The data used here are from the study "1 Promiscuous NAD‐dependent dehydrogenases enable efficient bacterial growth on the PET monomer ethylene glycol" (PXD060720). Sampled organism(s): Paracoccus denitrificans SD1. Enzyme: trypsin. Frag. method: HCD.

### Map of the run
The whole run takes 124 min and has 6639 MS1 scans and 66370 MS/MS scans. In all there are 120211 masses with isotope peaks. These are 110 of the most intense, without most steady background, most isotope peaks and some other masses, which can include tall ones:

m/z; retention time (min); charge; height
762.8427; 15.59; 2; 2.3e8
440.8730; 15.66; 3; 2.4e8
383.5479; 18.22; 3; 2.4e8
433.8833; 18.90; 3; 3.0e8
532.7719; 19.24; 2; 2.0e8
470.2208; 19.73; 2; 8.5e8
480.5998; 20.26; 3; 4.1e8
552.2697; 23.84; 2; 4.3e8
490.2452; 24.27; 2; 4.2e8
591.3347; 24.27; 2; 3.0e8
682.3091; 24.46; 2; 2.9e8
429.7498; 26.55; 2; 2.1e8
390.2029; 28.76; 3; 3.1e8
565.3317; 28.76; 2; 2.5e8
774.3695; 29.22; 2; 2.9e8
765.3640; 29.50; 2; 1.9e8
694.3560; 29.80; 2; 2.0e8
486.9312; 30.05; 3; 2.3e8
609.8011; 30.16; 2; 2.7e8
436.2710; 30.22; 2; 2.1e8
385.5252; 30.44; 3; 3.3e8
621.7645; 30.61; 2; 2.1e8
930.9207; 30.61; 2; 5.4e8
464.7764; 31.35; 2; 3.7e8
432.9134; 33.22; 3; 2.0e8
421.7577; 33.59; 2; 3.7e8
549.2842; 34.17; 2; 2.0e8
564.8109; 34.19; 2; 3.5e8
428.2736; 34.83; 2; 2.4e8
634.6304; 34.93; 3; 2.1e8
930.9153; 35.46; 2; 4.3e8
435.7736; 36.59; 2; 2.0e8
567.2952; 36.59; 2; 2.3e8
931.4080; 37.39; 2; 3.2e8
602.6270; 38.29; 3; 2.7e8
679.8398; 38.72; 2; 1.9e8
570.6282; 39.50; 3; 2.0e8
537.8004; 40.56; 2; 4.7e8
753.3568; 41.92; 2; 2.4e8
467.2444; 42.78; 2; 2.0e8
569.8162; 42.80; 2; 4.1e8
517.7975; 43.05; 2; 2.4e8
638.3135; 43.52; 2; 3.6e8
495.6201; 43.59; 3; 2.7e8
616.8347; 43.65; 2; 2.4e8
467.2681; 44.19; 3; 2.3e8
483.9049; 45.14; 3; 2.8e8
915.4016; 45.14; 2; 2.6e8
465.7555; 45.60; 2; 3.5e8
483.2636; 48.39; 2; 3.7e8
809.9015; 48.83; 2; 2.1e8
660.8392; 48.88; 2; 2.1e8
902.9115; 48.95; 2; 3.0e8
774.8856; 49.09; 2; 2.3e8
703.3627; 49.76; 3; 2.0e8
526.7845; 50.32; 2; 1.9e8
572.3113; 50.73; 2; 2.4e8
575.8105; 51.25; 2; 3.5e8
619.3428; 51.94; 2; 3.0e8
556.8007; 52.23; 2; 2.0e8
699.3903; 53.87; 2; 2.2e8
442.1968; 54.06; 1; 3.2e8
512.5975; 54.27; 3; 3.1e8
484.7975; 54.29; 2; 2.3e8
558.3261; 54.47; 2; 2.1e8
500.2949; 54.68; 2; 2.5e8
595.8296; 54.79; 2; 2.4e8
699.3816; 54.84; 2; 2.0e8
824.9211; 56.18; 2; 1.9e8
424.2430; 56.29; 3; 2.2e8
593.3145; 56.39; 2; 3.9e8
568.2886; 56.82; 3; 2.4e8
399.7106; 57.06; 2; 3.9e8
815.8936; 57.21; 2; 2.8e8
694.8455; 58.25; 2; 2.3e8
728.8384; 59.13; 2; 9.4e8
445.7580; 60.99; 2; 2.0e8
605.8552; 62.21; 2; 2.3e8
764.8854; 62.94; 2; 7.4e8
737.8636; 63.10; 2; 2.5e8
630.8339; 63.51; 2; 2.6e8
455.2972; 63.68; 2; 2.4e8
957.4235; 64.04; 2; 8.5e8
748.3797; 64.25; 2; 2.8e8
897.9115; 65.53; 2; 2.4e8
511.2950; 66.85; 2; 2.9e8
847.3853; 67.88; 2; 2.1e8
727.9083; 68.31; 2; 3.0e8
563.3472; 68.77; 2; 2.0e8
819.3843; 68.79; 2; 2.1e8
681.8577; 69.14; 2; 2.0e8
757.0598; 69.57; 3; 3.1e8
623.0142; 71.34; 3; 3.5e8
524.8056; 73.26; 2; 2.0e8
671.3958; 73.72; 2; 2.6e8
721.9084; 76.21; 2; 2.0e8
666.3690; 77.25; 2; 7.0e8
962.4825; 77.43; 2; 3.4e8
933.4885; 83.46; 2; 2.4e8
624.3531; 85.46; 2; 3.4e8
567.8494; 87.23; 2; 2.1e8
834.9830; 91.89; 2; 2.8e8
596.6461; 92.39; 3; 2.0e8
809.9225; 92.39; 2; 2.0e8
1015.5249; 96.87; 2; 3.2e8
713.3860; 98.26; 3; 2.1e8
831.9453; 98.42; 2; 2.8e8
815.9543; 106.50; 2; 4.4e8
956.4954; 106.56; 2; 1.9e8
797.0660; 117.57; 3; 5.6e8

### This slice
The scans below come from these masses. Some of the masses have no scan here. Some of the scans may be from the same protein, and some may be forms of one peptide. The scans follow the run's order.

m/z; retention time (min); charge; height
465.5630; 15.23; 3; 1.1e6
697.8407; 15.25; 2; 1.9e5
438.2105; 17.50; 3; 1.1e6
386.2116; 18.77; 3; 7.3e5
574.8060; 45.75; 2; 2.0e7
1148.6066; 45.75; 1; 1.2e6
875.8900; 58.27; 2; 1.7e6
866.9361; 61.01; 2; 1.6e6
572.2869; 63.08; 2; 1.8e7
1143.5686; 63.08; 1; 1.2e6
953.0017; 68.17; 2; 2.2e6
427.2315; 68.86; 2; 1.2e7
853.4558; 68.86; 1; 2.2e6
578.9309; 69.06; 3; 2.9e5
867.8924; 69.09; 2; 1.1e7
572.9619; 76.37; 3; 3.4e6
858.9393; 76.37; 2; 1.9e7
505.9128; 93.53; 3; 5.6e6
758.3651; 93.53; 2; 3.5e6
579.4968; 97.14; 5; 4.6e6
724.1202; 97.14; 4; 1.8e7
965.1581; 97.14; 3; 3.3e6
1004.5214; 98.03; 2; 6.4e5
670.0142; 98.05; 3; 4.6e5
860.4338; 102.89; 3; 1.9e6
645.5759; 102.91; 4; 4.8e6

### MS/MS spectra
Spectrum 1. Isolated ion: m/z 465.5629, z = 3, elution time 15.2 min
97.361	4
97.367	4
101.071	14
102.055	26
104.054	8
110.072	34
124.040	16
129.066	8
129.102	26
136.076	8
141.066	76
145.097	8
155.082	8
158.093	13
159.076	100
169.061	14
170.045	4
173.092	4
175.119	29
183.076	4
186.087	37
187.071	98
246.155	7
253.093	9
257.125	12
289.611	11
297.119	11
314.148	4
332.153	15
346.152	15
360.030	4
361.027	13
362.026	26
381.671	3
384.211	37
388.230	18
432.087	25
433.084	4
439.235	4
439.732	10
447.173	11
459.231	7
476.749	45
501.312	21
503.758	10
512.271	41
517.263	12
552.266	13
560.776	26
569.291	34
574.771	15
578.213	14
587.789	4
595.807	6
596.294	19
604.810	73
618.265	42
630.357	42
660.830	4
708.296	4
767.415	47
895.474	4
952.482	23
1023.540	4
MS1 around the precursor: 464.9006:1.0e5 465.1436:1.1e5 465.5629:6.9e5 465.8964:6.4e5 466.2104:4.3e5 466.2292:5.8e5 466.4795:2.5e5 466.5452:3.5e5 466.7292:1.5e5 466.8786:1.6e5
Fragment matches:
- 101.071: Imm-Q
- 102.055: Imm-E
- 110.072: Imm-H
- 129.066: int AG
- 158.093: y_1-NH3
- 159.076: a_2
- 169.061: b_2-H2O
- 175.119: y_1
- 186.087: int AN
- 187.071: b_2
- 257.125: int ANA
- 314.148: int ANAG
- 384.211: y_6++
- 388.230: y_3
- 439.235: y_7-H2O++
- 439.732: y_7-NH3++
- 476.749: y_8++
- 501.312: y_4
- 503.758: y_9-NH3++
- 512.271: y_9++
- 560.776: y_10-NH3++
- 569.291: y_10++
- 595.807: y_11-H2O++
- 596.294: y_11-NH3++
- 604.810: y_11++
- 630.357: y_5
- 767.415: y_6
- 895.474: y_7
- 1023.540: y_9
Candidates:
1. GEANAGQHEINVR, firm, 99%

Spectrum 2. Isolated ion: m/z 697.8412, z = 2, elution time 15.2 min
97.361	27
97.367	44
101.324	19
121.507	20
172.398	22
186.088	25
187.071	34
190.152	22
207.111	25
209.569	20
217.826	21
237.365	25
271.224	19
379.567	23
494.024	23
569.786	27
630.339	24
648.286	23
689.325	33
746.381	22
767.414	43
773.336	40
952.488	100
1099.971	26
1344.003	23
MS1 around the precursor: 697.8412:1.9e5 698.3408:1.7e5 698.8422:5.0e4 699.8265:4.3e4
Fragment matches:
- 187.071: b_2
- 689.325: precursor-NH3++
- 767.414: y_6
- 952.488: y_8
Candidates:
1. GEANAGQHEINVR, good, 90%

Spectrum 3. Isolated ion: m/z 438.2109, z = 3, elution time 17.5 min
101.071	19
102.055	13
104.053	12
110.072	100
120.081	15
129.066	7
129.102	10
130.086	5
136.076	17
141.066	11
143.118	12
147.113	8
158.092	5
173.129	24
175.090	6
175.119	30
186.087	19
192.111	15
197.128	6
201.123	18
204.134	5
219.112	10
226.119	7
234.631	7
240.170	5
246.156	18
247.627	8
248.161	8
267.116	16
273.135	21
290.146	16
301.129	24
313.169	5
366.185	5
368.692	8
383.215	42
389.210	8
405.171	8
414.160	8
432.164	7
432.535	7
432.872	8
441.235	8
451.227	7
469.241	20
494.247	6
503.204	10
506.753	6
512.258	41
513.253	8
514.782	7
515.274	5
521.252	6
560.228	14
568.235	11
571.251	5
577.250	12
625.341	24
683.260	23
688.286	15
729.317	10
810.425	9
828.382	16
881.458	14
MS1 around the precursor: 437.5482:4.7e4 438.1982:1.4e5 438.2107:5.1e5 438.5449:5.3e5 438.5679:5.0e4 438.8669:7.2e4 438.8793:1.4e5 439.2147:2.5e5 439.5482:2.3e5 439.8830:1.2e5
Fragment matches:
- 101.071: Imm-Q
- 102.055: Imm-E
- 104.053: Imm-M
- 110.072: Imm-H
- 129.066: int AG
- 136.076: Imm-Y
- 158.092: y_1-NH3
- 175.119: y_1
- 192.111: y_3++
- 246.156: y_2
- 247.627: y_4-H2O++
- 273.135: a_2
- 301.129: b_2
- 366.185: y_3-NH3
- 368.692: y_6-NH3++
- 383.215: y_3
- 414.160: b_3-H2O
- 432.535: precursor-NH3+++
- 432.872: precursor-NH3+++ M+1
- 441.235: y_8++
- 451.227: int LEHA
- 494.247: y_4-H2O
- 503.204: b_4
- 506.753: y_9++
- 512.258: y_4
- 560.228: b_5
- 625.341: y_5
- 688.286: b_6
- 810.425: y_7
- 881.458: y_8
Candidates:
1. HYMAGQLEHAR, firm, 99%
Further peaks fit a co-eluting peptide: GGAVTVVSAHDDGK, charge 3, m/z 438.22; its peaks: y_1 147.113, b_3 186.087, y_2 204.134, y_5 571.251, y_7 729.317, y_8 828.382

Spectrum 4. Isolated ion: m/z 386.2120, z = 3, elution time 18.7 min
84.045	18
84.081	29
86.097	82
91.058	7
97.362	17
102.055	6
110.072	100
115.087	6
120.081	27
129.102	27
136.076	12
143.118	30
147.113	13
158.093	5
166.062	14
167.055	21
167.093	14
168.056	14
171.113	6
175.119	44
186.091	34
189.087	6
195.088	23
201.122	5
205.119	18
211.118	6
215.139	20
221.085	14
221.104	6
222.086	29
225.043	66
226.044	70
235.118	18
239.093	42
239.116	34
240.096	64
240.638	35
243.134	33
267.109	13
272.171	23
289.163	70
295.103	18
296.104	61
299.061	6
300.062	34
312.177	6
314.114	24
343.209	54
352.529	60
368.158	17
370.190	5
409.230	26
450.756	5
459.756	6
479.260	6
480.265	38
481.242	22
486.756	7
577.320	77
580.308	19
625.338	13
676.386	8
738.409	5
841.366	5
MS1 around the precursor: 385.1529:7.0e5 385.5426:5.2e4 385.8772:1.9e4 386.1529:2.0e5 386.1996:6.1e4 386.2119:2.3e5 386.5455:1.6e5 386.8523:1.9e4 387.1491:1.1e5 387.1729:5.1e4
Fragment matches:
- 84.045: Imm-E-H2O
- 86.097: Imm-L/I
- 102.055: Imm-E
- 110.072: Imm-H
- 158.093: y_1-NH3
- 175.119: y_1
- 211.118: a_2
- 221.104: b_2-H2O
- 239.116: b_2
- 240.638: y_4++
- 272.171: y_2
- 289.163: y_5++
- 343.209: y_3
- 352.529: y_9+++
- 368.158: b_3
- 450.756: y_8-H2O++
- 459.756: y_8++
- 479.260: int HELV
- 480.265: y_4
- 481.242: b_4
- 577.320: y_5
- 580.308: b_5
- 676.386: y_6
Candidates:
1. THELVPHAPR, firm, 99%

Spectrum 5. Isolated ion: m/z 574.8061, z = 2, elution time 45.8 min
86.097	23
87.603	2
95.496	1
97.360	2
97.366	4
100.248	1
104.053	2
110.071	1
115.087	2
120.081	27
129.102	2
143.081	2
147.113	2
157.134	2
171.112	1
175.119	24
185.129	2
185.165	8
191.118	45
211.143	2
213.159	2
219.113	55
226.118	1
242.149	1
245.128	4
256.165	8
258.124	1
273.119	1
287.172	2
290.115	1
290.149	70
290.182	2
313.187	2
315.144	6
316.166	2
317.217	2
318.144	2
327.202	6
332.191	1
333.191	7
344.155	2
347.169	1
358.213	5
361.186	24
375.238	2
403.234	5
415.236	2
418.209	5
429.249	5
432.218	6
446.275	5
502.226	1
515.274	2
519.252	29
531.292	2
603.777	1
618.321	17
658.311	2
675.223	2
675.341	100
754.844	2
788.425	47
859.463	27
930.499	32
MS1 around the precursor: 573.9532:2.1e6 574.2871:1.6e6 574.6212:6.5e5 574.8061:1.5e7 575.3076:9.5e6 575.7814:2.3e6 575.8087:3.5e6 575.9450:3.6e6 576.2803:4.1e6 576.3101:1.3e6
Fragment matches:
- 86.097: Imm-L/I
- 115.087: int AA-CO
- 120.081: Imm-F
- 143.081: int AA
- 157.134: int AL-CO
- 171.112: int LG
- 175.119: y_1
- 185.129: int AL
- 191.118: a_2
- 219.113: b_2
- 242.149: int ALG
- 256.165: int AAL
- 273.119: y_2-NH3
- 290.149: b_3
- 313.187: int AALG
- 333.191: a_4
- 344.155: y_3-NH3
- 361.186: b_4
- 403.234: int FAAL
- 432.218: y_4
- 502.226: y_5-NH3
- 519.252: y_5
- 531.292: b_6
- 618.321: y_6
- 658.311: y_7-NH3
- 675.341: y_7
- 788.425: b_9
- 859.463: b_10
- 930.499: y_10
Candidates:
1. AFAALGVSAADR, firm, 99%

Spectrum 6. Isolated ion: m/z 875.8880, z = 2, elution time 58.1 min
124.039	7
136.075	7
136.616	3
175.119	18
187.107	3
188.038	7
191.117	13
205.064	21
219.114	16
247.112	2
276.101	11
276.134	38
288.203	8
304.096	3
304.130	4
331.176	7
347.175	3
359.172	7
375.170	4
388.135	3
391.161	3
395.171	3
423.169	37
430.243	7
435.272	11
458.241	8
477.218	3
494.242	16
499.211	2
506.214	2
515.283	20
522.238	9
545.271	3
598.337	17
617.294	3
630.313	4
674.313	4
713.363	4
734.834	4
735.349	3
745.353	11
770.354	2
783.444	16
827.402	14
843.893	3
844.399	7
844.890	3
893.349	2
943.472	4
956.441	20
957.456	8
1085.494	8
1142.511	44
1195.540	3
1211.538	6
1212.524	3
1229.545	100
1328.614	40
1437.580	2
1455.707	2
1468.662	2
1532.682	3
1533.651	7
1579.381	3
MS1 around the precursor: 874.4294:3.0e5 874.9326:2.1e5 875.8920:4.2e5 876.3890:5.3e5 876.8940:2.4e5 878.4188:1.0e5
Fragment matches:
- 136.075: Imm-Y
- 175.119: y_1
- 187.107: int VS
- 191.117: a_2
- 205.064: int GM(+15.99)
- 219.114: b_2
- 247.112: int M(+15.99)V
- 276.101: int AGM(+15.99)
- 276.134: b_3
- 288.203: y_2
- 359.172: b_4-CH4SO
- 375.170: int AGM(+15.99)V
- 423.169: b_4
- 435.272: y_3
- 458.241: b_5-CH4SO
- 494.242: a_5
- 522.238: b_5
- 545.271: b_6-CH4SO
- 598.337: y_4
- 713.363: y_5
- 827.402: y_6
- 843.893: precursor-CH4SO++
- 956.441: y_7
- 1085.494: y_8
- 1142.511: y_9
- 1211.538: y_10-H2O
- 1212.524: y_10-NH3
- 1229.545: y_10
- 1328.614: y_11
- 1468.662: y_13-CH4SO
- 1532.682: y_13
Candidates:
1. FAGM(+15.99)VSGEENDYFLR, firm, 99%

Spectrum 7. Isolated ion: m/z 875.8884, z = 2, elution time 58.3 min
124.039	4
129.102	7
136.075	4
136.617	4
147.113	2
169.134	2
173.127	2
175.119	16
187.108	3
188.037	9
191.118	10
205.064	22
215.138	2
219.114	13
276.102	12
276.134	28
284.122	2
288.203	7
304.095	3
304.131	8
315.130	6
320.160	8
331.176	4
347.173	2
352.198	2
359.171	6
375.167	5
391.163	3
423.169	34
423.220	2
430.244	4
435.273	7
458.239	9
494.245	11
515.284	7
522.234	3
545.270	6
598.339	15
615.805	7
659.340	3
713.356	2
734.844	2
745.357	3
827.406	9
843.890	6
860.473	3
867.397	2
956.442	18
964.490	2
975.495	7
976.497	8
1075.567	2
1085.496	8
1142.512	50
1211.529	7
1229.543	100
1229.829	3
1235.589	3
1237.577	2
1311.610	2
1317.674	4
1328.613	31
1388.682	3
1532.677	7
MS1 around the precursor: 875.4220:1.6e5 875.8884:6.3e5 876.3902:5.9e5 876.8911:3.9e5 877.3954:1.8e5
Same precursor as scan 6 and at about the same time. Shared peaks include that scan's y_5, y_6, y_7, y_8, y_9, y_10, y_11 and y_13.
Fragment matches:
- 136.075: Imm-Y
- 175.119: y_1
- 187.108: int VS
- 191.118: a_2
- 205.064: int GM(+15.99)
- 219.114: b_2
- 276.102: int AGM(+15.99)
- 276.134: b_3
- 288.203: y_2
- 304.131: int GM(+15.99)V
- 359.171: b_4-CH4SO
- 375.167: int AGM(+15.99)V
- 391.163: int GM(+15.99)VS
- 423.169: b_4
- 435.273: y_3
- 458.239: b_5-CH4SO
- 494.245: a_5
- 522.234: b_5
- 545.270: b_6-CH4SO
- 598.339: y_4
- 713.356: y_5
- 827.406: y_6
- 843.890: precursor-CH4SO++
- 956.442: y_7
- 1085.496: y_8
- 1142.512: y_9
- 1211.529: y_10-H2O
- 1229.543: y_10
- 1311.610: y_11-NH3
- 1328.613: y_11
- 1532.677: y_13
Candidates:
1. FAGM(+15.99)VSGEENDYFLR, firm, 99%

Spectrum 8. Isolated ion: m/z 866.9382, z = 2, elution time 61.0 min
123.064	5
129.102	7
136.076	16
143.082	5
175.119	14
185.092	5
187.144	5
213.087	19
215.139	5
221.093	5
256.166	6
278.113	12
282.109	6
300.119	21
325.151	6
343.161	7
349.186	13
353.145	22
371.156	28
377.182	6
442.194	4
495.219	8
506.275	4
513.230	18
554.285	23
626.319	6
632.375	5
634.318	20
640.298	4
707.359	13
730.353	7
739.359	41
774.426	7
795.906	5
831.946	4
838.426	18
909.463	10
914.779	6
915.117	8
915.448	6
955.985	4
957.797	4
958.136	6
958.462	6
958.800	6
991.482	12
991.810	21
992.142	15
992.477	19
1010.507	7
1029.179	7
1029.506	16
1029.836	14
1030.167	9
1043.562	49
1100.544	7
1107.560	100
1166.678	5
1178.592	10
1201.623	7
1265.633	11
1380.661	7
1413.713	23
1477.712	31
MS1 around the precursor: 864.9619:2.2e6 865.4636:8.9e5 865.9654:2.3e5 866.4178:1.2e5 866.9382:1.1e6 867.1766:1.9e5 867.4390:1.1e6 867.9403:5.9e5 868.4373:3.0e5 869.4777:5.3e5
Fragment matches:
- 143.082: b_2
- 175.119: y_1
- 256.166: b_3
- 282.109: int PDS-H2O
- 300.119: int PDS
- 371.156: int PDSA
- 377.182: int TAGF
- 506.275: y_4
- 554.285: y_10++
- 626.319: b_7
- 707.359: y_14-CH4SO++
- 730.353: y_14-H2O++
- 739.359: y_14++
- 774.426: y_7-CH4SO
- 795.906: y_15++
- 838.426: y_7
- 909.463: y_8
- 1010.507: y_9
- 1043.562: y_10-CH4SO
- 1107.560: y_10
- 1178.592: y_11
- 1265.633: y_12
- 1380.661: y_13
- 1413.713: y_14-CH4SO
- 1477.712: y_14
Candidates:
1. AAIPDSAPTAGFQALM(+15.99)R, firm, 99%

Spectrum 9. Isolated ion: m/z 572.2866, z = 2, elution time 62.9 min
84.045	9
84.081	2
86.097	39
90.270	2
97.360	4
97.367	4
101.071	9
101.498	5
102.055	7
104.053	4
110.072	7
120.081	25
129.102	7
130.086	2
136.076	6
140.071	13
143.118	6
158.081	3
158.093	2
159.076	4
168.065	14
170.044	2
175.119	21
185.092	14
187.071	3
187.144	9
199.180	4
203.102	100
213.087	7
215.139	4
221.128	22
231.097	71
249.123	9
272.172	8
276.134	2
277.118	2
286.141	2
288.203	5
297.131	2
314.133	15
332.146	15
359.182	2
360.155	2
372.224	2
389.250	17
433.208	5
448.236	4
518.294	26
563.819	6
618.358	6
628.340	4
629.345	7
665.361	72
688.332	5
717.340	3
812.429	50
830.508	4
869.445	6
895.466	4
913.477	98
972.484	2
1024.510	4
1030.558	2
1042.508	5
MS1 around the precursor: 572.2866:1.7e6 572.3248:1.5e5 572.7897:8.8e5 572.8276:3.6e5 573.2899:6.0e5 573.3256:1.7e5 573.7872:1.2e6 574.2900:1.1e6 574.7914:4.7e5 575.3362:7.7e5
Fragment matches:
- 84.045: Imm-E-H2O
- 86.097: Imm-L/I
- 102.055: Imm-E
- 120.081: Imm-F
- 158.093: y_1-NH3
- 175.119: y_1
- 187.144: int TL-CO
- 203.102: a_2
- 213.087: b_2-H2O
- 215.139: int TL
- 221.128: int TF-CO
- 231.097: b_2
- 249.123: int TF
- 277.118: int FE
- 288.203: y_2
- 314.133: b_3-H2O
- 332.146: b_3
- 372.224: y_3-NH3
- 389.250: y_3
- 448.236: y_7-H2O++
- 518.294: y_4
- 665.361: y_5
- 812.429: y_6
- 895.466: y_7-H2O
- 913.477: y_7
- 1024.510: y_8-H2O
Candidates:
1. TETFFETLR, firm, 99%

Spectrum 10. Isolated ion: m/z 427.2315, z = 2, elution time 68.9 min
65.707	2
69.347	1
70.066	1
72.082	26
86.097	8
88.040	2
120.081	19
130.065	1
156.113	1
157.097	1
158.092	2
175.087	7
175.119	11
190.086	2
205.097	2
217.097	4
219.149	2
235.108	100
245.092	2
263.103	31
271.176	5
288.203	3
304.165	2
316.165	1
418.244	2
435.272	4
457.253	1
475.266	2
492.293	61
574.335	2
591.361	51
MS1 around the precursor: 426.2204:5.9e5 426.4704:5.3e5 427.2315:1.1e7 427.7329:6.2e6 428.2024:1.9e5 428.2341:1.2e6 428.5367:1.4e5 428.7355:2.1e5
Fragment matches:
- 72.082: Imm-V
- 86.097: Imm-L/I
- 88.040: a_1
- 120.081: Imm-F
- 157.097: int VG
- 158.092: y_1-NH3
- 175.119: y_1
- 205.097: int GF
- 235.108: a_2
- 245.092: b_2-H2O
- 263.103: b_2
- 271.176: y_2-NH3
- 288.203: y_2
- 304.165: int FVG
- 418.244: y_3-NH3
- 435.272: y_3
- 475.266: y_4-NH3
- 492.293: y_4
- 574.335: y_5-NH3
- 591.361: y_5
Candidates:
1. DFVGFLR, firm, 99%

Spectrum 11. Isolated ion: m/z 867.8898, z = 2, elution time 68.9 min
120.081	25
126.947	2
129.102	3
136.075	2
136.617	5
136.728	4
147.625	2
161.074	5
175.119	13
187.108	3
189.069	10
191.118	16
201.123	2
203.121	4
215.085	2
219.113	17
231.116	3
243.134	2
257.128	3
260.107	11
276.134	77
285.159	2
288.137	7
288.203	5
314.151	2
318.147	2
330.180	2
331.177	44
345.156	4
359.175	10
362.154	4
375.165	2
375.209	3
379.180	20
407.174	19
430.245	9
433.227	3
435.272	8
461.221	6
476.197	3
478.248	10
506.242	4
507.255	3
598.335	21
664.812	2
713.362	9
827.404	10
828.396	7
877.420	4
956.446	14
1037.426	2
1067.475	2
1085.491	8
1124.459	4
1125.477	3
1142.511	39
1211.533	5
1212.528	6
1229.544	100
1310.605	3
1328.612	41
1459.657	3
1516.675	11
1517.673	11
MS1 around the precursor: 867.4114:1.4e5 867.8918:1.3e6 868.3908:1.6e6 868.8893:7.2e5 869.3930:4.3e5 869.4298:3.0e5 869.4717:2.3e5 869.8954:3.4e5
Against scan 6, this peptide measures about 16.00 Da lighter. Shared peaks include that scan's y_4, y_5, y_6, y_7, y_8, y_9, y_10 and y_11. Shifted by that mass: that scan's b_4 to 407.174, b_5 to 506.242, y_13 to 1516.675.
Fragment matches:
- 120.081: Imm-F
- 136.075: Imm-Y
- 161.074: int GM-CO
- 175.119: y_1
- 187.108: int VS
- 189.069: int GM
- 191.118: a_2
- 203.121: int MV-CO
- 219.113: b_2
- 231.116: int MV
- 260.107: int AGM
- 276.134: b_3
- 288.137: int GMV
- 288.203: y_2
- 318.147: int MVS
- 359.175: int AGMV
- 379.180: a_4
- 407.174: b_4
- 435.272: y_3
- 478.248: a_5
- 506.242: b_5
- 598.335: y_4
- 664.812: y_11++
- 713.362: y_5
- 827.404: y_6
- 956.446: y_7
- 1067.475: y_8-H2O
- 1085.491: y_8
- 1125.477: y_9-NH3
- 1142.511: y_9
- 1211.533: y_10-H2O
- 1212.528: y_10-NH3
- 1229.544: y_10
- 1310.605: y_11-H2O
- 1328.612: y_11
- 1459.657: y_12
- 1516.675: y_13
- 1517.673: y_13 M+1
Candidates:
1. FAGMVSGEENDYFLR, firm, 99%

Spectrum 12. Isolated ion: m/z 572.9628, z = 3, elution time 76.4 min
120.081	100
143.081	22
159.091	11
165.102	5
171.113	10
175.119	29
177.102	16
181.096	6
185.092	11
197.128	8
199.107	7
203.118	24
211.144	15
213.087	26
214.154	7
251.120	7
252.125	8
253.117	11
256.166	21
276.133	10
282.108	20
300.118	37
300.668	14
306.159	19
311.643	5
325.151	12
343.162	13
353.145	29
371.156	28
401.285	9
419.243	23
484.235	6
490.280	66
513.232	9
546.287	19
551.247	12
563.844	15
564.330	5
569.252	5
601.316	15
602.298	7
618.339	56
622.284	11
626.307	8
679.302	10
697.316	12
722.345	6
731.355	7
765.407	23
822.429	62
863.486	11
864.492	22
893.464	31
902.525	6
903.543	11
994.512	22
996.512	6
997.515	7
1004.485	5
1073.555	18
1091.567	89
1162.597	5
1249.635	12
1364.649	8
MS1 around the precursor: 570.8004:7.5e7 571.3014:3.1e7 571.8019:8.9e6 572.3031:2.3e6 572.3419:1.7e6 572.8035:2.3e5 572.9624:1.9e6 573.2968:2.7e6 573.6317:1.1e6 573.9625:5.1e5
Relative to scan 8, the neutral mass is about 16.00 Da lighter. Recurring here: scan 8's b_2, b_3 and y_1. Shifted by that mass: scan 8's y_4 to 490.280, y_7 to 822.429, y_8 to 893.464, y_9 to 994.512, y_10 to 1091.567.
Fragment matches:
- 120.081: Imm-F
- 143.081: b_2
- 171.113: int PT-CO
- 175.119: y_1
- 181.096: int PT-H2O
- 185.092: int PD-CO
- 199.107: int PT
- 211.144: int IP
- 213.087: int PD
- 256.166: b_3
- 276.133: int FQ
- 282.108: int PDS-H2O
- 300.118: int PDS
- 306.159: y_2
- 371.156: int PDSA
- 419.243: y_3
- 490.280: y_4
- 546.287: y_10++
- 569.252: int PDSAPT
- 601.316: y_5-NH3
- 618.339: y_5
- 731.355: y_14++
- 765.407: y_6
- 822.429: y_7
- 893.464: y_8
- 994.512: y_9
- 1073.555: y_10-H2O
- 1091.567: y_10
- 1162.597: y_11
- 1249.635: y_12
Candidates:
1. AAIPDSAPTAGFQALMR, firm, 99%

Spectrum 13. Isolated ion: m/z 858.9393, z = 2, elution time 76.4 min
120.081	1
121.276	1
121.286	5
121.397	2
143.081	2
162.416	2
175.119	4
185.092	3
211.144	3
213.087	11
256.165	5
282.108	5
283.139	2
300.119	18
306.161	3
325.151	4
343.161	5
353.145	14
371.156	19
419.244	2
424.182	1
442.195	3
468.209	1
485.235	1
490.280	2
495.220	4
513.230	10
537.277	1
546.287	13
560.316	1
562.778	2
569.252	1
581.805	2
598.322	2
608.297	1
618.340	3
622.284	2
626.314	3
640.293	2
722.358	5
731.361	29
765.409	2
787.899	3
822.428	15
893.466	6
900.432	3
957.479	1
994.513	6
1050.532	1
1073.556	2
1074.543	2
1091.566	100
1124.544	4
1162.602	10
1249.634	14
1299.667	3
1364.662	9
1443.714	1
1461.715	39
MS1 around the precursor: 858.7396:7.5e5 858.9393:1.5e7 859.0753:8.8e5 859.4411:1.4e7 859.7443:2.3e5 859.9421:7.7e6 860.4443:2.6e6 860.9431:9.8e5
Same neutral mass as scan 12, in a different charge state and at about the same time. Recurring here: scan 12's y_7, y_8, y_9, y_10, y_10++, y_11, y_12 and y_14++.
Fragment matches:
- 120.081: Imm-F
- 143.081: b_2
- 175.119: y_1
- 185.092: int PD-CO
- 211.144: int IP
- 213.087: int PD
- 256.165: b_3
- 282.108: int PDS-H2O
- 300.119: int PDS
- 306.161: y_2
- 371.156: int PDSA
- 419.244: y_3
- 468.209: int PDSAP
- 490.280: y_4
- 546.287: y_10++
- 569.252: int PDSAPT
- 581.805: y_11++
- 598.322: a_7
- 618.340: y_5
- 626.314: b_7
- 722.358: y_14-H2O++
- 731.361: y_14++
- 765.409: y_6
- 787.899: y_15++
- 822.428: y_7
- 893.466: y_8
- 994.513: y_9
- 1073.556: y_10-H2O
- 1074.543: y_10-NH3
- 1091.566: y_10
- 1162.602: y_11
- 1249.634: y_12
- 1364.662: y_13
- 1443.714: y_14-H2O
- 1461.715: y_14
Candidates:
1. AAIPDSAPTAGFQALMR, firm, 99%

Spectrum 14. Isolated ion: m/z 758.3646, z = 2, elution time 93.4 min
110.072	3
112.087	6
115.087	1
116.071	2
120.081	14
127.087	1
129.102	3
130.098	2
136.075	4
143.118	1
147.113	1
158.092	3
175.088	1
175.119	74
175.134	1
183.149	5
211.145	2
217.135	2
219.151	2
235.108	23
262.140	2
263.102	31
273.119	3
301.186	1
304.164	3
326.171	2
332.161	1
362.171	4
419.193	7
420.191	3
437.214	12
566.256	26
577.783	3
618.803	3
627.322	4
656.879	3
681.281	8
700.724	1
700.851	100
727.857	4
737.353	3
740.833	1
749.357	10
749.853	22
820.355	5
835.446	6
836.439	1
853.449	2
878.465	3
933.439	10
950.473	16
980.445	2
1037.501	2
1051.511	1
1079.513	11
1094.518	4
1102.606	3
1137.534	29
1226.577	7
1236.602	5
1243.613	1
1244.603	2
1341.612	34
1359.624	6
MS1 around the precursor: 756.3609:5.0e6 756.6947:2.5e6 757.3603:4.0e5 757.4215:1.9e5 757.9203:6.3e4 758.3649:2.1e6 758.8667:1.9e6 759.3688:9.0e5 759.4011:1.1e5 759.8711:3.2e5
Fragment matches:
- 112.087: Imm-R-NH3
- 120.081: Imm-F
- 158.092: y_1-NH3
- 175.119: y_1
- 235.108: a_2
- 263.102: b_2
- 273.119: y_2-NH3
- 304.164: int FVG
- 362.171: b_3
- 419.193: b_4
- 420.191: y_3-NH3
- 437.214: y_3
- 566.256: b_5
- 577.783: y_9++
- 618.803: y_10-NH3++
- 627.322: y_10++
- 681.281: y_5
- 700.851: y_11++
- 749.357: precursor-H2O++
- 749.853: precursor-NH3++
- 820.355: y_6-NH3
- 835.446: b_7
- 933.439: b_8-NH3
- 950.473: b_8
- 1079.513: b_9
- 1137.534: y_9-NH3
- 1226.577: b_10
- 1236.602: y_10-NH3
- 1341.612: b_11
Candidates:
1. DFVGFLRDEFDR, firm, 99%

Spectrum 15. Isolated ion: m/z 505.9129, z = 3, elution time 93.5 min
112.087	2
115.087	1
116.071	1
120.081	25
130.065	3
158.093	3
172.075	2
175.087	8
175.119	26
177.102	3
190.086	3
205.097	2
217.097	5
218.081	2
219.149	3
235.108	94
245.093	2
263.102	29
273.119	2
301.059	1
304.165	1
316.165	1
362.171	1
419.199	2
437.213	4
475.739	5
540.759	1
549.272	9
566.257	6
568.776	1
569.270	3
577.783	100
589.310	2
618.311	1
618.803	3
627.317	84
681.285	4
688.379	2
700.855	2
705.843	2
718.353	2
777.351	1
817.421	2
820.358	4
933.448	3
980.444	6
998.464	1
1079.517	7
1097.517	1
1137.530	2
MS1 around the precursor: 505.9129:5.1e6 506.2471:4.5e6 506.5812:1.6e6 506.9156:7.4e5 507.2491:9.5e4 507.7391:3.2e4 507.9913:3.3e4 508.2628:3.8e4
Same neutral mass as scan 14, in a different charge state and at about the same time. Recurring here: that scan's b_5, b_9, y_1, y_3, y_5, y_9++, y_10++ and y_11++.
Fragment matches:
- 112.087: Imm-R-NH3
- 120.081: Imm-F
- 158.093: y_1-NH3
- 175.119: y_1
- 177.102: int GF-CO
- 205.097: int GF
- 235.108: a_2
- 245.093: b_2-H2O
- 263.102: b_2
- 273.119: y_2-NH3
- 304.165: int FVG
- 362.171: b_3
- 437.213: y_3
- 475.739: b_8++
- 540.759: y_8-NH3++
- 549.272: y_8++
- 566.257: b_5
- 568.776: y_9-H2O++
- 569.270: y_9-NH3++
- 577.783: y_9++
- 618.311: y_10-H2O++
- 618.803: y_10-NH3++
- 627.317: y_10++
- 681.285: y_5
- 700.855: y_11++
- 820.358: y_6-NH3
- 933.448: b_8-NH3
- 1079.517: b_9
- 1137.530: y_9-NH3
Candidates:
1. DFVGFLRDEFDR, firm, 99%

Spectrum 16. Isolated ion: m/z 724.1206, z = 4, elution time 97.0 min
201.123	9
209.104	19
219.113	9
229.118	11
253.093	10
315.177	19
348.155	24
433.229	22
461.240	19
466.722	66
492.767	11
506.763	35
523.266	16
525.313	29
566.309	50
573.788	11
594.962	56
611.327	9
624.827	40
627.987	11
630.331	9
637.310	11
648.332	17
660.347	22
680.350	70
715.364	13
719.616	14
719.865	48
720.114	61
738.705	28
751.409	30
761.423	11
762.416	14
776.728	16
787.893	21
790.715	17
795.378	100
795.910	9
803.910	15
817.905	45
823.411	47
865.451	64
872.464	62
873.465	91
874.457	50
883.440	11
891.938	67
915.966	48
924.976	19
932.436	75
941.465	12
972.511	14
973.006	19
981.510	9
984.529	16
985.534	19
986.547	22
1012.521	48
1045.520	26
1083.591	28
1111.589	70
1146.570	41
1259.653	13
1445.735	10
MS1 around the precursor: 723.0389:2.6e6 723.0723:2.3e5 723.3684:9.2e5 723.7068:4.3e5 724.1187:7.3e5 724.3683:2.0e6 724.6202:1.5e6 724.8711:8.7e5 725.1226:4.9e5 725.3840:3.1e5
Fragment matches:
- 209.104: int HA
- 253.093: int HD
- 315.177: b_3
- 433.229: b_8++
- 466.722: y_7++
- 506.763: b_9++
- 523.266: y_8++
- 525.313: b_5
- 566.309: y_4
- 573.788: y_9++
- 594.962: y_14+++
- 624.827: b_11++
- 627.987: y_15+++
- 630.331: y_10++
- 660.347: b_12++
- 680.350: y_5
- 719.616: precursor-H2O++++
- 719.865: precursor-NH3++++
- 720.114: precursor-NH3++++ M+1
- 738.705: b_19+++
- 751.409: b_7
- 776.728: b_20+++
- 787.893: y_12++
- 795.378: y_6
- 817.905: b_14++
- 823.411: y_13++
- 865.451: b_8
- 874.457: b_15++
- 891.938: y_14++
- 915.966: b_16-H2O++
- 924.976: b_16++
- 932.436: y_7
- 941.465: y_15++
- 972.511: b_17-H2O++
- 973.006: b_17-NH3++
- 981.510: b_17++
- 984.529: a_9
- 985.534: a_9 M+1
- 1012.521: b_9
- 1045.520: y_8
- 1083.591: a_10
- 1111.589: b_10
- 1146.570: y_9
- 1259.653: y_10
- 1445.735: y_11
Candidates:
1. ASRPLPENFVHAEWITLHDNPFFR, firm, 99%

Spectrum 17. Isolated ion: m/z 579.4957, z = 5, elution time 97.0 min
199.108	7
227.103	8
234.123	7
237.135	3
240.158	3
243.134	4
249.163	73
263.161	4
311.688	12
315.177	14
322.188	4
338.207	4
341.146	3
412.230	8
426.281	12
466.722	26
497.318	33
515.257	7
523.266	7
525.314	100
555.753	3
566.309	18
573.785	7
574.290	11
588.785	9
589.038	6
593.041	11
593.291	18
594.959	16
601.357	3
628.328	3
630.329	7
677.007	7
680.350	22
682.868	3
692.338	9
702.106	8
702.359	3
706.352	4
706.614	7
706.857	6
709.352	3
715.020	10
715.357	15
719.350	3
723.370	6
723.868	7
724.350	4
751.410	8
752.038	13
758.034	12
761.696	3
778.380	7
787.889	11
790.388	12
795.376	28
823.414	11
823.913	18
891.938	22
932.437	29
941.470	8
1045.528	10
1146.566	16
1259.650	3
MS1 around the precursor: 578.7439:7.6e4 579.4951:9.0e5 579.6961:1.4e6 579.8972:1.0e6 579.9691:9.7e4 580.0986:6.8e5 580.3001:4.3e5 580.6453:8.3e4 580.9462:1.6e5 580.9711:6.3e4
Same neutral mass as scan 16, in a different charge state and at about the same time. Shared peaks include scan 16's y_9++, y_10, y_10++, y_12++, y_13++, y_14++, y_14+++ and y_15++.
Fragment matches:
- 199.108: int PE-CO
- 227.103: int PE
- 237.135: int VH
- 263.161: b_5++
- 311.688: b_6++
- 315.177: b_3
- 322.188: y_2
- 341.146: int PEN
- 412.230: b_4
- 466.722: y_7++
- 497.318: a_5
- 523.266: y_8++
- 525.314: b_5
- 566.309: y_4
- 573.785: y_9++
- 594.959: y_14+++
- 630.329: y_10++
- 677.007: y_16+++
- 680.350: y_5
- 715.020: y_17+++
- 715.357: y_17+++ M+1
- 723.370: y_11++
- 723.868: y_11++ M+1
- 751.410: b_7
- 758.034: y_18+++
- 787.889: y_12++
- 790.388: y_19+++
- 795.376: y_6
- 823.414: y_13++
- 823.913: y_13++ M+1
- 891.938: y_14++
- 932.437: y_7
- 941.470: y_15++
- 1045.528: y_8
- 1146.566: y_9
- 1259.650: y_10
Candidates:
1. ASRPLPENFVHAEWITLHDNPFFR, firm, 99%

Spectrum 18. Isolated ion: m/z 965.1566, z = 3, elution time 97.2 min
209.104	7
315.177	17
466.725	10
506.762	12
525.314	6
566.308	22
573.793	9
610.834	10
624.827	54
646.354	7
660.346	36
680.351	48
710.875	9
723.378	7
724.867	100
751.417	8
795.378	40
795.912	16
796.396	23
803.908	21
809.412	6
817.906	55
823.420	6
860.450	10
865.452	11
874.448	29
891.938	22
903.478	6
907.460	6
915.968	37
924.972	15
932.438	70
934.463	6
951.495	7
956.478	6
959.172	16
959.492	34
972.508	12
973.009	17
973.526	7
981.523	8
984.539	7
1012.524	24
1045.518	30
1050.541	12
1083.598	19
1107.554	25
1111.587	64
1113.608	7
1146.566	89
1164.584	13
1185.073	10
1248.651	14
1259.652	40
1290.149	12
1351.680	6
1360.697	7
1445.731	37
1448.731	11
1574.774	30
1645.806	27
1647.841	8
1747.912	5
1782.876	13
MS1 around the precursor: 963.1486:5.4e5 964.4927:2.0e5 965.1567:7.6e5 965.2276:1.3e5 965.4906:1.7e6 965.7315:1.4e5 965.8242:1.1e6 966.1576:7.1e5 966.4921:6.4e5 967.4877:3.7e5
Same neutral mass as scan 16, at another charge and at about the same time. Shared peaks include that scan's y_7, y_7++, y_8, y_9, y_9++, y_10, y_11 and y_14++.
Fragment matches:
- 209.104: int HA
- 315.177: b_3
- 466.725: y_7++
- 506.762: b_9++
- 525.314: b_5
- 566.308: y_4
- 573.793: y_9++
- 624.827: b_11++
- 660.346: b_12++
- 680.351: y_5
- 724.867: b_13++
- 795.378: y_6
- 817.906: b_14++
- 865.452: b_8
- 874.448: b_15++
- 891.938: y_14++
- 915.968: b_16-H2O++
- 924.972: b_16++
- 932.438: y_7
- 972.508: b_17-H2O++
- 973.009: b_17-NH3++
- 981.523: b_17++
- 1012.524: b_9
- 1045.518: y_8
- 1083.598: a_10
- 1107.554: b_19++
- 1111.587: b_10
- 1146.566: y_9
- 1164.584: b_20++
- 1185.073: y_19++
- 1248.651: b_11
- 1259.652: y_10
- 1290.149: y_21++
- 1445.731: y_11
- 1448.731: b_13
- 1574.774: y_12
- 1645.806: y_13
- 1782.876: y_14
Candidates:
1. ASRPLPENFVHAEWITLHDNPFFR, firm, 99%

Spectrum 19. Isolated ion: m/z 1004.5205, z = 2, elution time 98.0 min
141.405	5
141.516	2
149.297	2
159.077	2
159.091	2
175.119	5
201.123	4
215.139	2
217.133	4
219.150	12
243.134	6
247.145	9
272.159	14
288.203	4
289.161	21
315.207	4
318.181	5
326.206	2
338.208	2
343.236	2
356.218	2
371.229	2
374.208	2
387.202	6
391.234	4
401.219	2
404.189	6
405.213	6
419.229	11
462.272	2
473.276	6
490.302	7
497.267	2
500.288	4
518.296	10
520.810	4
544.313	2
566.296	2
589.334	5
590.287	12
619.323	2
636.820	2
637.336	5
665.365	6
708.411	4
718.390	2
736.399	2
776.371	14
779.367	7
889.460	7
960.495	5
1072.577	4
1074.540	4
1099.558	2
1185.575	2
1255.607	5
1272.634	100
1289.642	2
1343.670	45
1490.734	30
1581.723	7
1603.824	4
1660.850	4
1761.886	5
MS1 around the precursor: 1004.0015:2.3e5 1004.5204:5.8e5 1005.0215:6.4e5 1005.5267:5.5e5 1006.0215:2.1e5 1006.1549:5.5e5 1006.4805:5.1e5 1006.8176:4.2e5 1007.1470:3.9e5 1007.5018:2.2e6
Fragment matches:
- 159.077: int TG
- 159.091: Imm-W
- 175.119: y_1
- 201.123: int VT
- 219.150: a_2
- 247.145: b_2
- 272.159: int TGL
- 289.161: y_2
- 318.181: int GLF
- 371.229: int VTGL
- 387.202: b_4-H2O
- 404.189: y_3
- 405.213: b_4
- 419.229: int TGLF
- 490.302: a_5
- 500.288: b_5-H2O
- 518.296: b_5
- 590.287: y_5
- 636.820: y_11++
- 665.365: b_6
- 708.411: a_7
- 718.390: b_7-H2O
- 736.399: b_7
- 776.371: y_6
- 889.460: y_7
- 960.495: y_8
- 1074.540: y_9
- 1255.607: y_11-NH3
- 1272.634: y_11
- 1343.670: y_12
- 1490.734: y_13
- 1603.824: y_14
- 1660.850: y_15
- 1761.886: y_16
Candidates:
1. FVTGLFAPTNAIWSVDNR, firm, 99%

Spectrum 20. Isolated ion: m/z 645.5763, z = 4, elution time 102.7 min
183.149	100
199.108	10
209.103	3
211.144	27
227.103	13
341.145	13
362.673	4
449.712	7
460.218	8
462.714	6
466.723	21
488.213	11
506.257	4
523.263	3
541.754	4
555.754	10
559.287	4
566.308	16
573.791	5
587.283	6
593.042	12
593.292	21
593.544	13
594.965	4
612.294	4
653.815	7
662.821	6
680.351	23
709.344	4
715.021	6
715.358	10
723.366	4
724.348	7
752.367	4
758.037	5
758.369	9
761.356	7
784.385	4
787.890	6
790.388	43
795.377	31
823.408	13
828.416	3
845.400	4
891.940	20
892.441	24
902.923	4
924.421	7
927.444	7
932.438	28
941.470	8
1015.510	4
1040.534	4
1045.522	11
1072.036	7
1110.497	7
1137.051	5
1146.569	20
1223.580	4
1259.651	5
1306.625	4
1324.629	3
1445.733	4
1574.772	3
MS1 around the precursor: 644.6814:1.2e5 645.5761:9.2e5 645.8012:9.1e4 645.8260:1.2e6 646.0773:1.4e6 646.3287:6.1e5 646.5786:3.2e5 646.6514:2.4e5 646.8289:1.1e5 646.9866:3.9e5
Relative to scan 17, the neutral mass is about 314.17 Da lighter. The peaks in common include scan 17's y_12++, y_13++, y_14++, y_14+++, y_15++, y_17+++, y_18+++ and y_19+++. Shifted by that mass: scan 17's b_5 to 211.144 (b_2 here).
Fragment matches:
- 183.149: a_2
- 199.108: int PE-CO
- 209.103: int HA
- 211.144: b_2
- 227.103: int PE
- 341.145: int PEN
- 466.723: y_7++
- 488.213: int PENF
- 523.263: y_8++
- 566.308: y_4
- 573.791: y_9++
- 587.283: int PENFV
- 593.042: y_19++++
- 593.292: y_19++++ M+1
- 593.544: y_19++++ M+2
- 594.965: y_14+++
- 680.351: y_5
- 715.021: y_17+++
- 715.358: y_17+++ M+1
- 723.366: y_11++
- 758.037: y_18+++
- 758.369: y_18+++ M+1
- 787.890: y_12++
- 790.388: y_19+++
- 795.377: y_6
- 823.408: y_13++
- 891.940: y_14++
- 892.441: y_14++ M+1
- 932.438: y_7
- 941.470: y_15++
- 1045.522: y_8
- 1072.036: y_17++
- 1146.569: y_9
- 1259.651: y_10
- 1445.733: y_11
- 1574.772: y_12
Candidates:
1. PLPENFVHAEWITLHDNPFFR, firm, 99%

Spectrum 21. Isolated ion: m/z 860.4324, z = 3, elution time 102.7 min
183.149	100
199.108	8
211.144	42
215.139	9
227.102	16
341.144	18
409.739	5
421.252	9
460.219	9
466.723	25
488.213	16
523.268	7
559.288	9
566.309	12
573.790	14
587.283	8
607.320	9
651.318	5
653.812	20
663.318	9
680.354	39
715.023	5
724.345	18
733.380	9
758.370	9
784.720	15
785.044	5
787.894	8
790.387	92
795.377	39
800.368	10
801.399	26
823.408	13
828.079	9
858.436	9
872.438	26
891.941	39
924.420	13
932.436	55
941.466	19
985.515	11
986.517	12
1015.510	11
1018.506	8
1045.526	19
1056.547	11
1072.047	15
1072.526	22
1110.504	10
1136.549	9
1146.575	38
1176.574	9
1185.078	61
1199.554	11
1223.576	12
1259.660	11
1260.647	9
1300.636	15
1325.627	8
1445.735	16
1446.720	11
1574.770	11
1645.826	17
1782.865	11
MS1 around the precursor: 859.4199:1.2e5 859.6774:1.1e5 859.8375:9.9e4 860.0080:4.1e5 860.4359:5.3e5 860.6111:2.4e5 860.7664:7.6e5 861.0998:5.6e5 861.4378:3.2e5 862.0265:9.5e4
The same neutral mass as scan 20, at another charge and at about the same time. The peaks in common include scan 20's y_11, y_12, y_12++, y_13++, y_14++, y_15++, y_17++ and y_19+++.
Fragment matches:
- 183.149: a_2
- 199.108: int PE-CO
- 211.144: b_2
- 215.139: int IT
- 227.102: int PE
- 341.144: int PEN
- 466.723: y_7++
- 488.213: int PENF
- 523.268: y_8++
- 566.309: y_4
- 573.790: y_9++
- 587.283: int PENFV
- 663.318: y_5-NH3
- 680.354: y_5
- 724.345: int PENFVH
- 787.894: y_12++
- 790.387: y_19+++
- 795.377: y_6
- 823.408: y_13++
- 828.079: y_20+++
- 891.941: y_14++
- 932.436: y_7
- 941.466: y_15++
- 1045.526: y_8
- 1072.047: y_17++
- 1136.549: y_18++
- 1146.575: y_9
- 1176.574: y_19-NH3++
- 1185.078: y_19++
- 1259.660: y_10
- 1445.735: y_11
- 1574.770: y_12
- 1645.826: y_13
- 1782.865: y_14
Candidates:
1. PLPENFVHAEWITLHDNPFFR, firm, 99%

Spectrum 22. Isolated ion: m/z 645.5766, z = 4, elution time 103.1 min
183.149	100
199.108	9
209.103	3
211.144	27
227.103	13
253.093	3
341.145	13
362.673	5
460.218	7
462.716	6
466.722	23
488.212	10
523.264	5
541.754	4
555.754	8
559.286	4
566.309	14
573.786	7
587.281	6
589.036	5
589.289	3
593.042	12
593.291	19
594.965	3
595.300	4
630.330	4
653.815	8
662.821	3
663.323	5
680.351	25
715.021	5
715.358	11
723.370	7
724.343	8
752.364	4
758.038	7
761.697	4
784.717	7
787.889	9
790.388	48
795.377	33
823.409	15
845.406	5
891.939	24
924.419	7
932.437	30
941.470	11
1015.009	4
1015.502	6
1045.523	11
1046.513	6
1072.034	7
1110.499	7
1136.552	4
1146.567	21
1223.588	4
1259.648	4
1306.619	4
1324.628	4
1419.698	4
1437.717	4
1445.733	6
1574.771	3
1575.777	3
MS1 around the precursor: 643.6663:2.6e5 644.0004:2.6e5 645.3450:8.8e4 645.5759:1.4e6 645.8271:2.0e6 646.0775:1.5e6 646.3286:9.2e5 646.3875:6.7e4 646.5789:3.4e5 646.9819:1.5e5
Same precursor as scan 20 and at about the same time. The peaks in common include that scan's y_14++, y_14+++, y_15++, y_17++, y_17+++, y_18+++, y_19+++ and y_19++++.
Fragment matches:
- 183.149: a_2
- 199.108: int PE-CO
- 209.103: int HA
- 211.144: b_2
- 227.103: int PE
- 253.093: int HD
- 341.145: int PEN
- 466.722: y_7++
- 488.212: int PENF
- 523.264: y_8++
- 566.309: y_4
- 573.786: y_9++
- 587.281: int PENFV
- 593.042: y_19++++
- 593.291: y_19++++ M+1
- 594.965: y_14+++
- 595.300: y_14+++ M+1
- 630.330: y_10++
- 663.323: y_5-NH3
- 680.351: y_5
- 715.021: y_17+++
- 715.358: y_17+++ M+1
- 723.370: y_11++
- 724.343: int PENFVH
- 758.038: y_18+++
- 787.889: y_12++
- 790.388: y_19+++
- 795.377: y_6
- 823.409: y_13++
- 891.939: y_14++
- 932.437: y_7
- 941.470: y_15++
- 1015.009: y_16++
- 1045.523: y_8
- 1072.034: y_17++
- 1136.552: y_18++
- 1146.567: y_9
- 1259.648: y_10
- 1445.733: y_11
- 1574.771: y_12
- 1575.777: y_12 M+1
Candidates:
1. PLPENFVHAEWITLHDNPFFR, firm, 99%

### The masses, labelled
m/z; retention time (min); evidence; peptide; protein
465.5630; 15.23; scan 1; GEANAGQHEINVR; L-glutamine synthetase (A1BAR6)
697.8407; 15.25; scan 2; GEANAGQHEINVR; L-glutamine synthetase (A1BAR6)
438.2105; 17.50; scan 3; HYMAGQLEHAR; L-glutamine synthetase (A1BAR6)
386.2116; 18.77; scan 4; THELVPHAPR; L-glutamine synthetase (A1BAR6)
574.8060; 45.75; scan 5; AFAALGVSAADR; Aminopyrimidine aminohydrolase (A1B896)
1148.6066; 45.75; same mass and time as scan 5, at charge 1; AFAALGVSAADR; Aminopyrimidine aminohydrolase (A1B896)
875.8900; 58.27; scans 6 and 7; FAGM(+15.99)VSGEENDYFLR; Aminopyrimidine aminohydrolase (A1B896)
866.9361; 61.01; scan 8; AAIPDSAPTAGFQALM(+15.99)R; Aminopyrimidine aminohydrolase (A1B896)
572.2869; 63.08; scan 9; TETFFETLR; Aminopyrimidine aminohydrolase (A1B896)
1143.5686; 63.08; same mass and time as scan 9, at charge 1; TETFFETLR; Aminopyrimidine aminohydrolase (A1B896)
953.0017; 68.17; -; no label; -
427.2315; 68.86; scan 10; DFVGFLR; Aminopyrimidine aminohydrolase (A1B896)
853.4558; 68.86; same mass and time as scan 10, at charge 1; DFVGFLR; Aminopyrimidine aminohydrolase (A1B896)
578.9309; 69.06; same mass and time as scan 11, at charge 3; FAGMVSGEENDYFLR; Aminopyrimidine aminohydrolase (A1B896)
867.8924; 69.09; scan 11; FAGMVSGEENDYFLR; Aminopyrimidine aminohydrolase (A1B896)
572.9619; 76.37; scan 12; AAIPDSAPTAGFQALMR; Aminopyrimidine aminohydrolase (A1B896)
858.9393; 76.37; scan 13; AAIPDSAPTAGFQALMR; Aminopyrimidine aminohydrolase (A1B896)
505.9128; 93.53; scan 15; DFVGFLRDEFDR; Aminopyrimidine aminohydrolase (A1B896)
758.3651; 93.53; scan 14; DFVGFLRDEFDR; Aminopyrimidine aminohydrolase (A1B896)
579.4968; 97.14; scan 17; ASRPLPENFVHAEWITLHDNPFFR; Aminopyrimidine aminohydrolase (A1B896)
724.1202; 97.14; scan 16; ASRPLPENFVHAEWITLHDNPFFR; Aminopyrimidine aminohydrolase (A1B896)
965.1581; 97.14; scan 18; ASRPLPENFVHAEWITLHDNPFFR; Aminopyrimidine aminohydrolase (A1B896)
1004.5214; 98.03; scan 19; FVTGLFAPTNAIWSVDNR; L-glutamine synthetase (A1BAR6)
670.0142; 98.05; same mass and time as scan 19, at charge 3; FVTGLFAPTNAIWSVDNR; L-glutamine synthetase (A1BAR6)
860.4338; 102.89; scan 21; PLPENFVHAEWITLHDNPFFR; Aminopyrimidine aminohydrolase (A1B896)
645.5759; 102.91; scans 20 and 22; PLPENFVHAEWITLHDNPFFR; Aminopyrimidine aminohydrolase (A1B896)

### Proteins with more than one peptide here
- Scans 1, 2, 3, 4 and 19: 4 peptides of L-glutamine synthetase (Pden_4547, A1BAR6). These scans cover residues 111-120, 204-216, 289-299 and 315-332 of its 453 residues.
- Scans 5, 6, 7, 8, 9, 10, 11, 12, 13, 14, 15, 16, 17, 18, 20, 21 and 22: 8 peptides of Aminopyrimidine aminohydrolase (Pden_3673, A1B896). These scans cover residues 2-10, 76-119 and 148-183 of its 213 residues.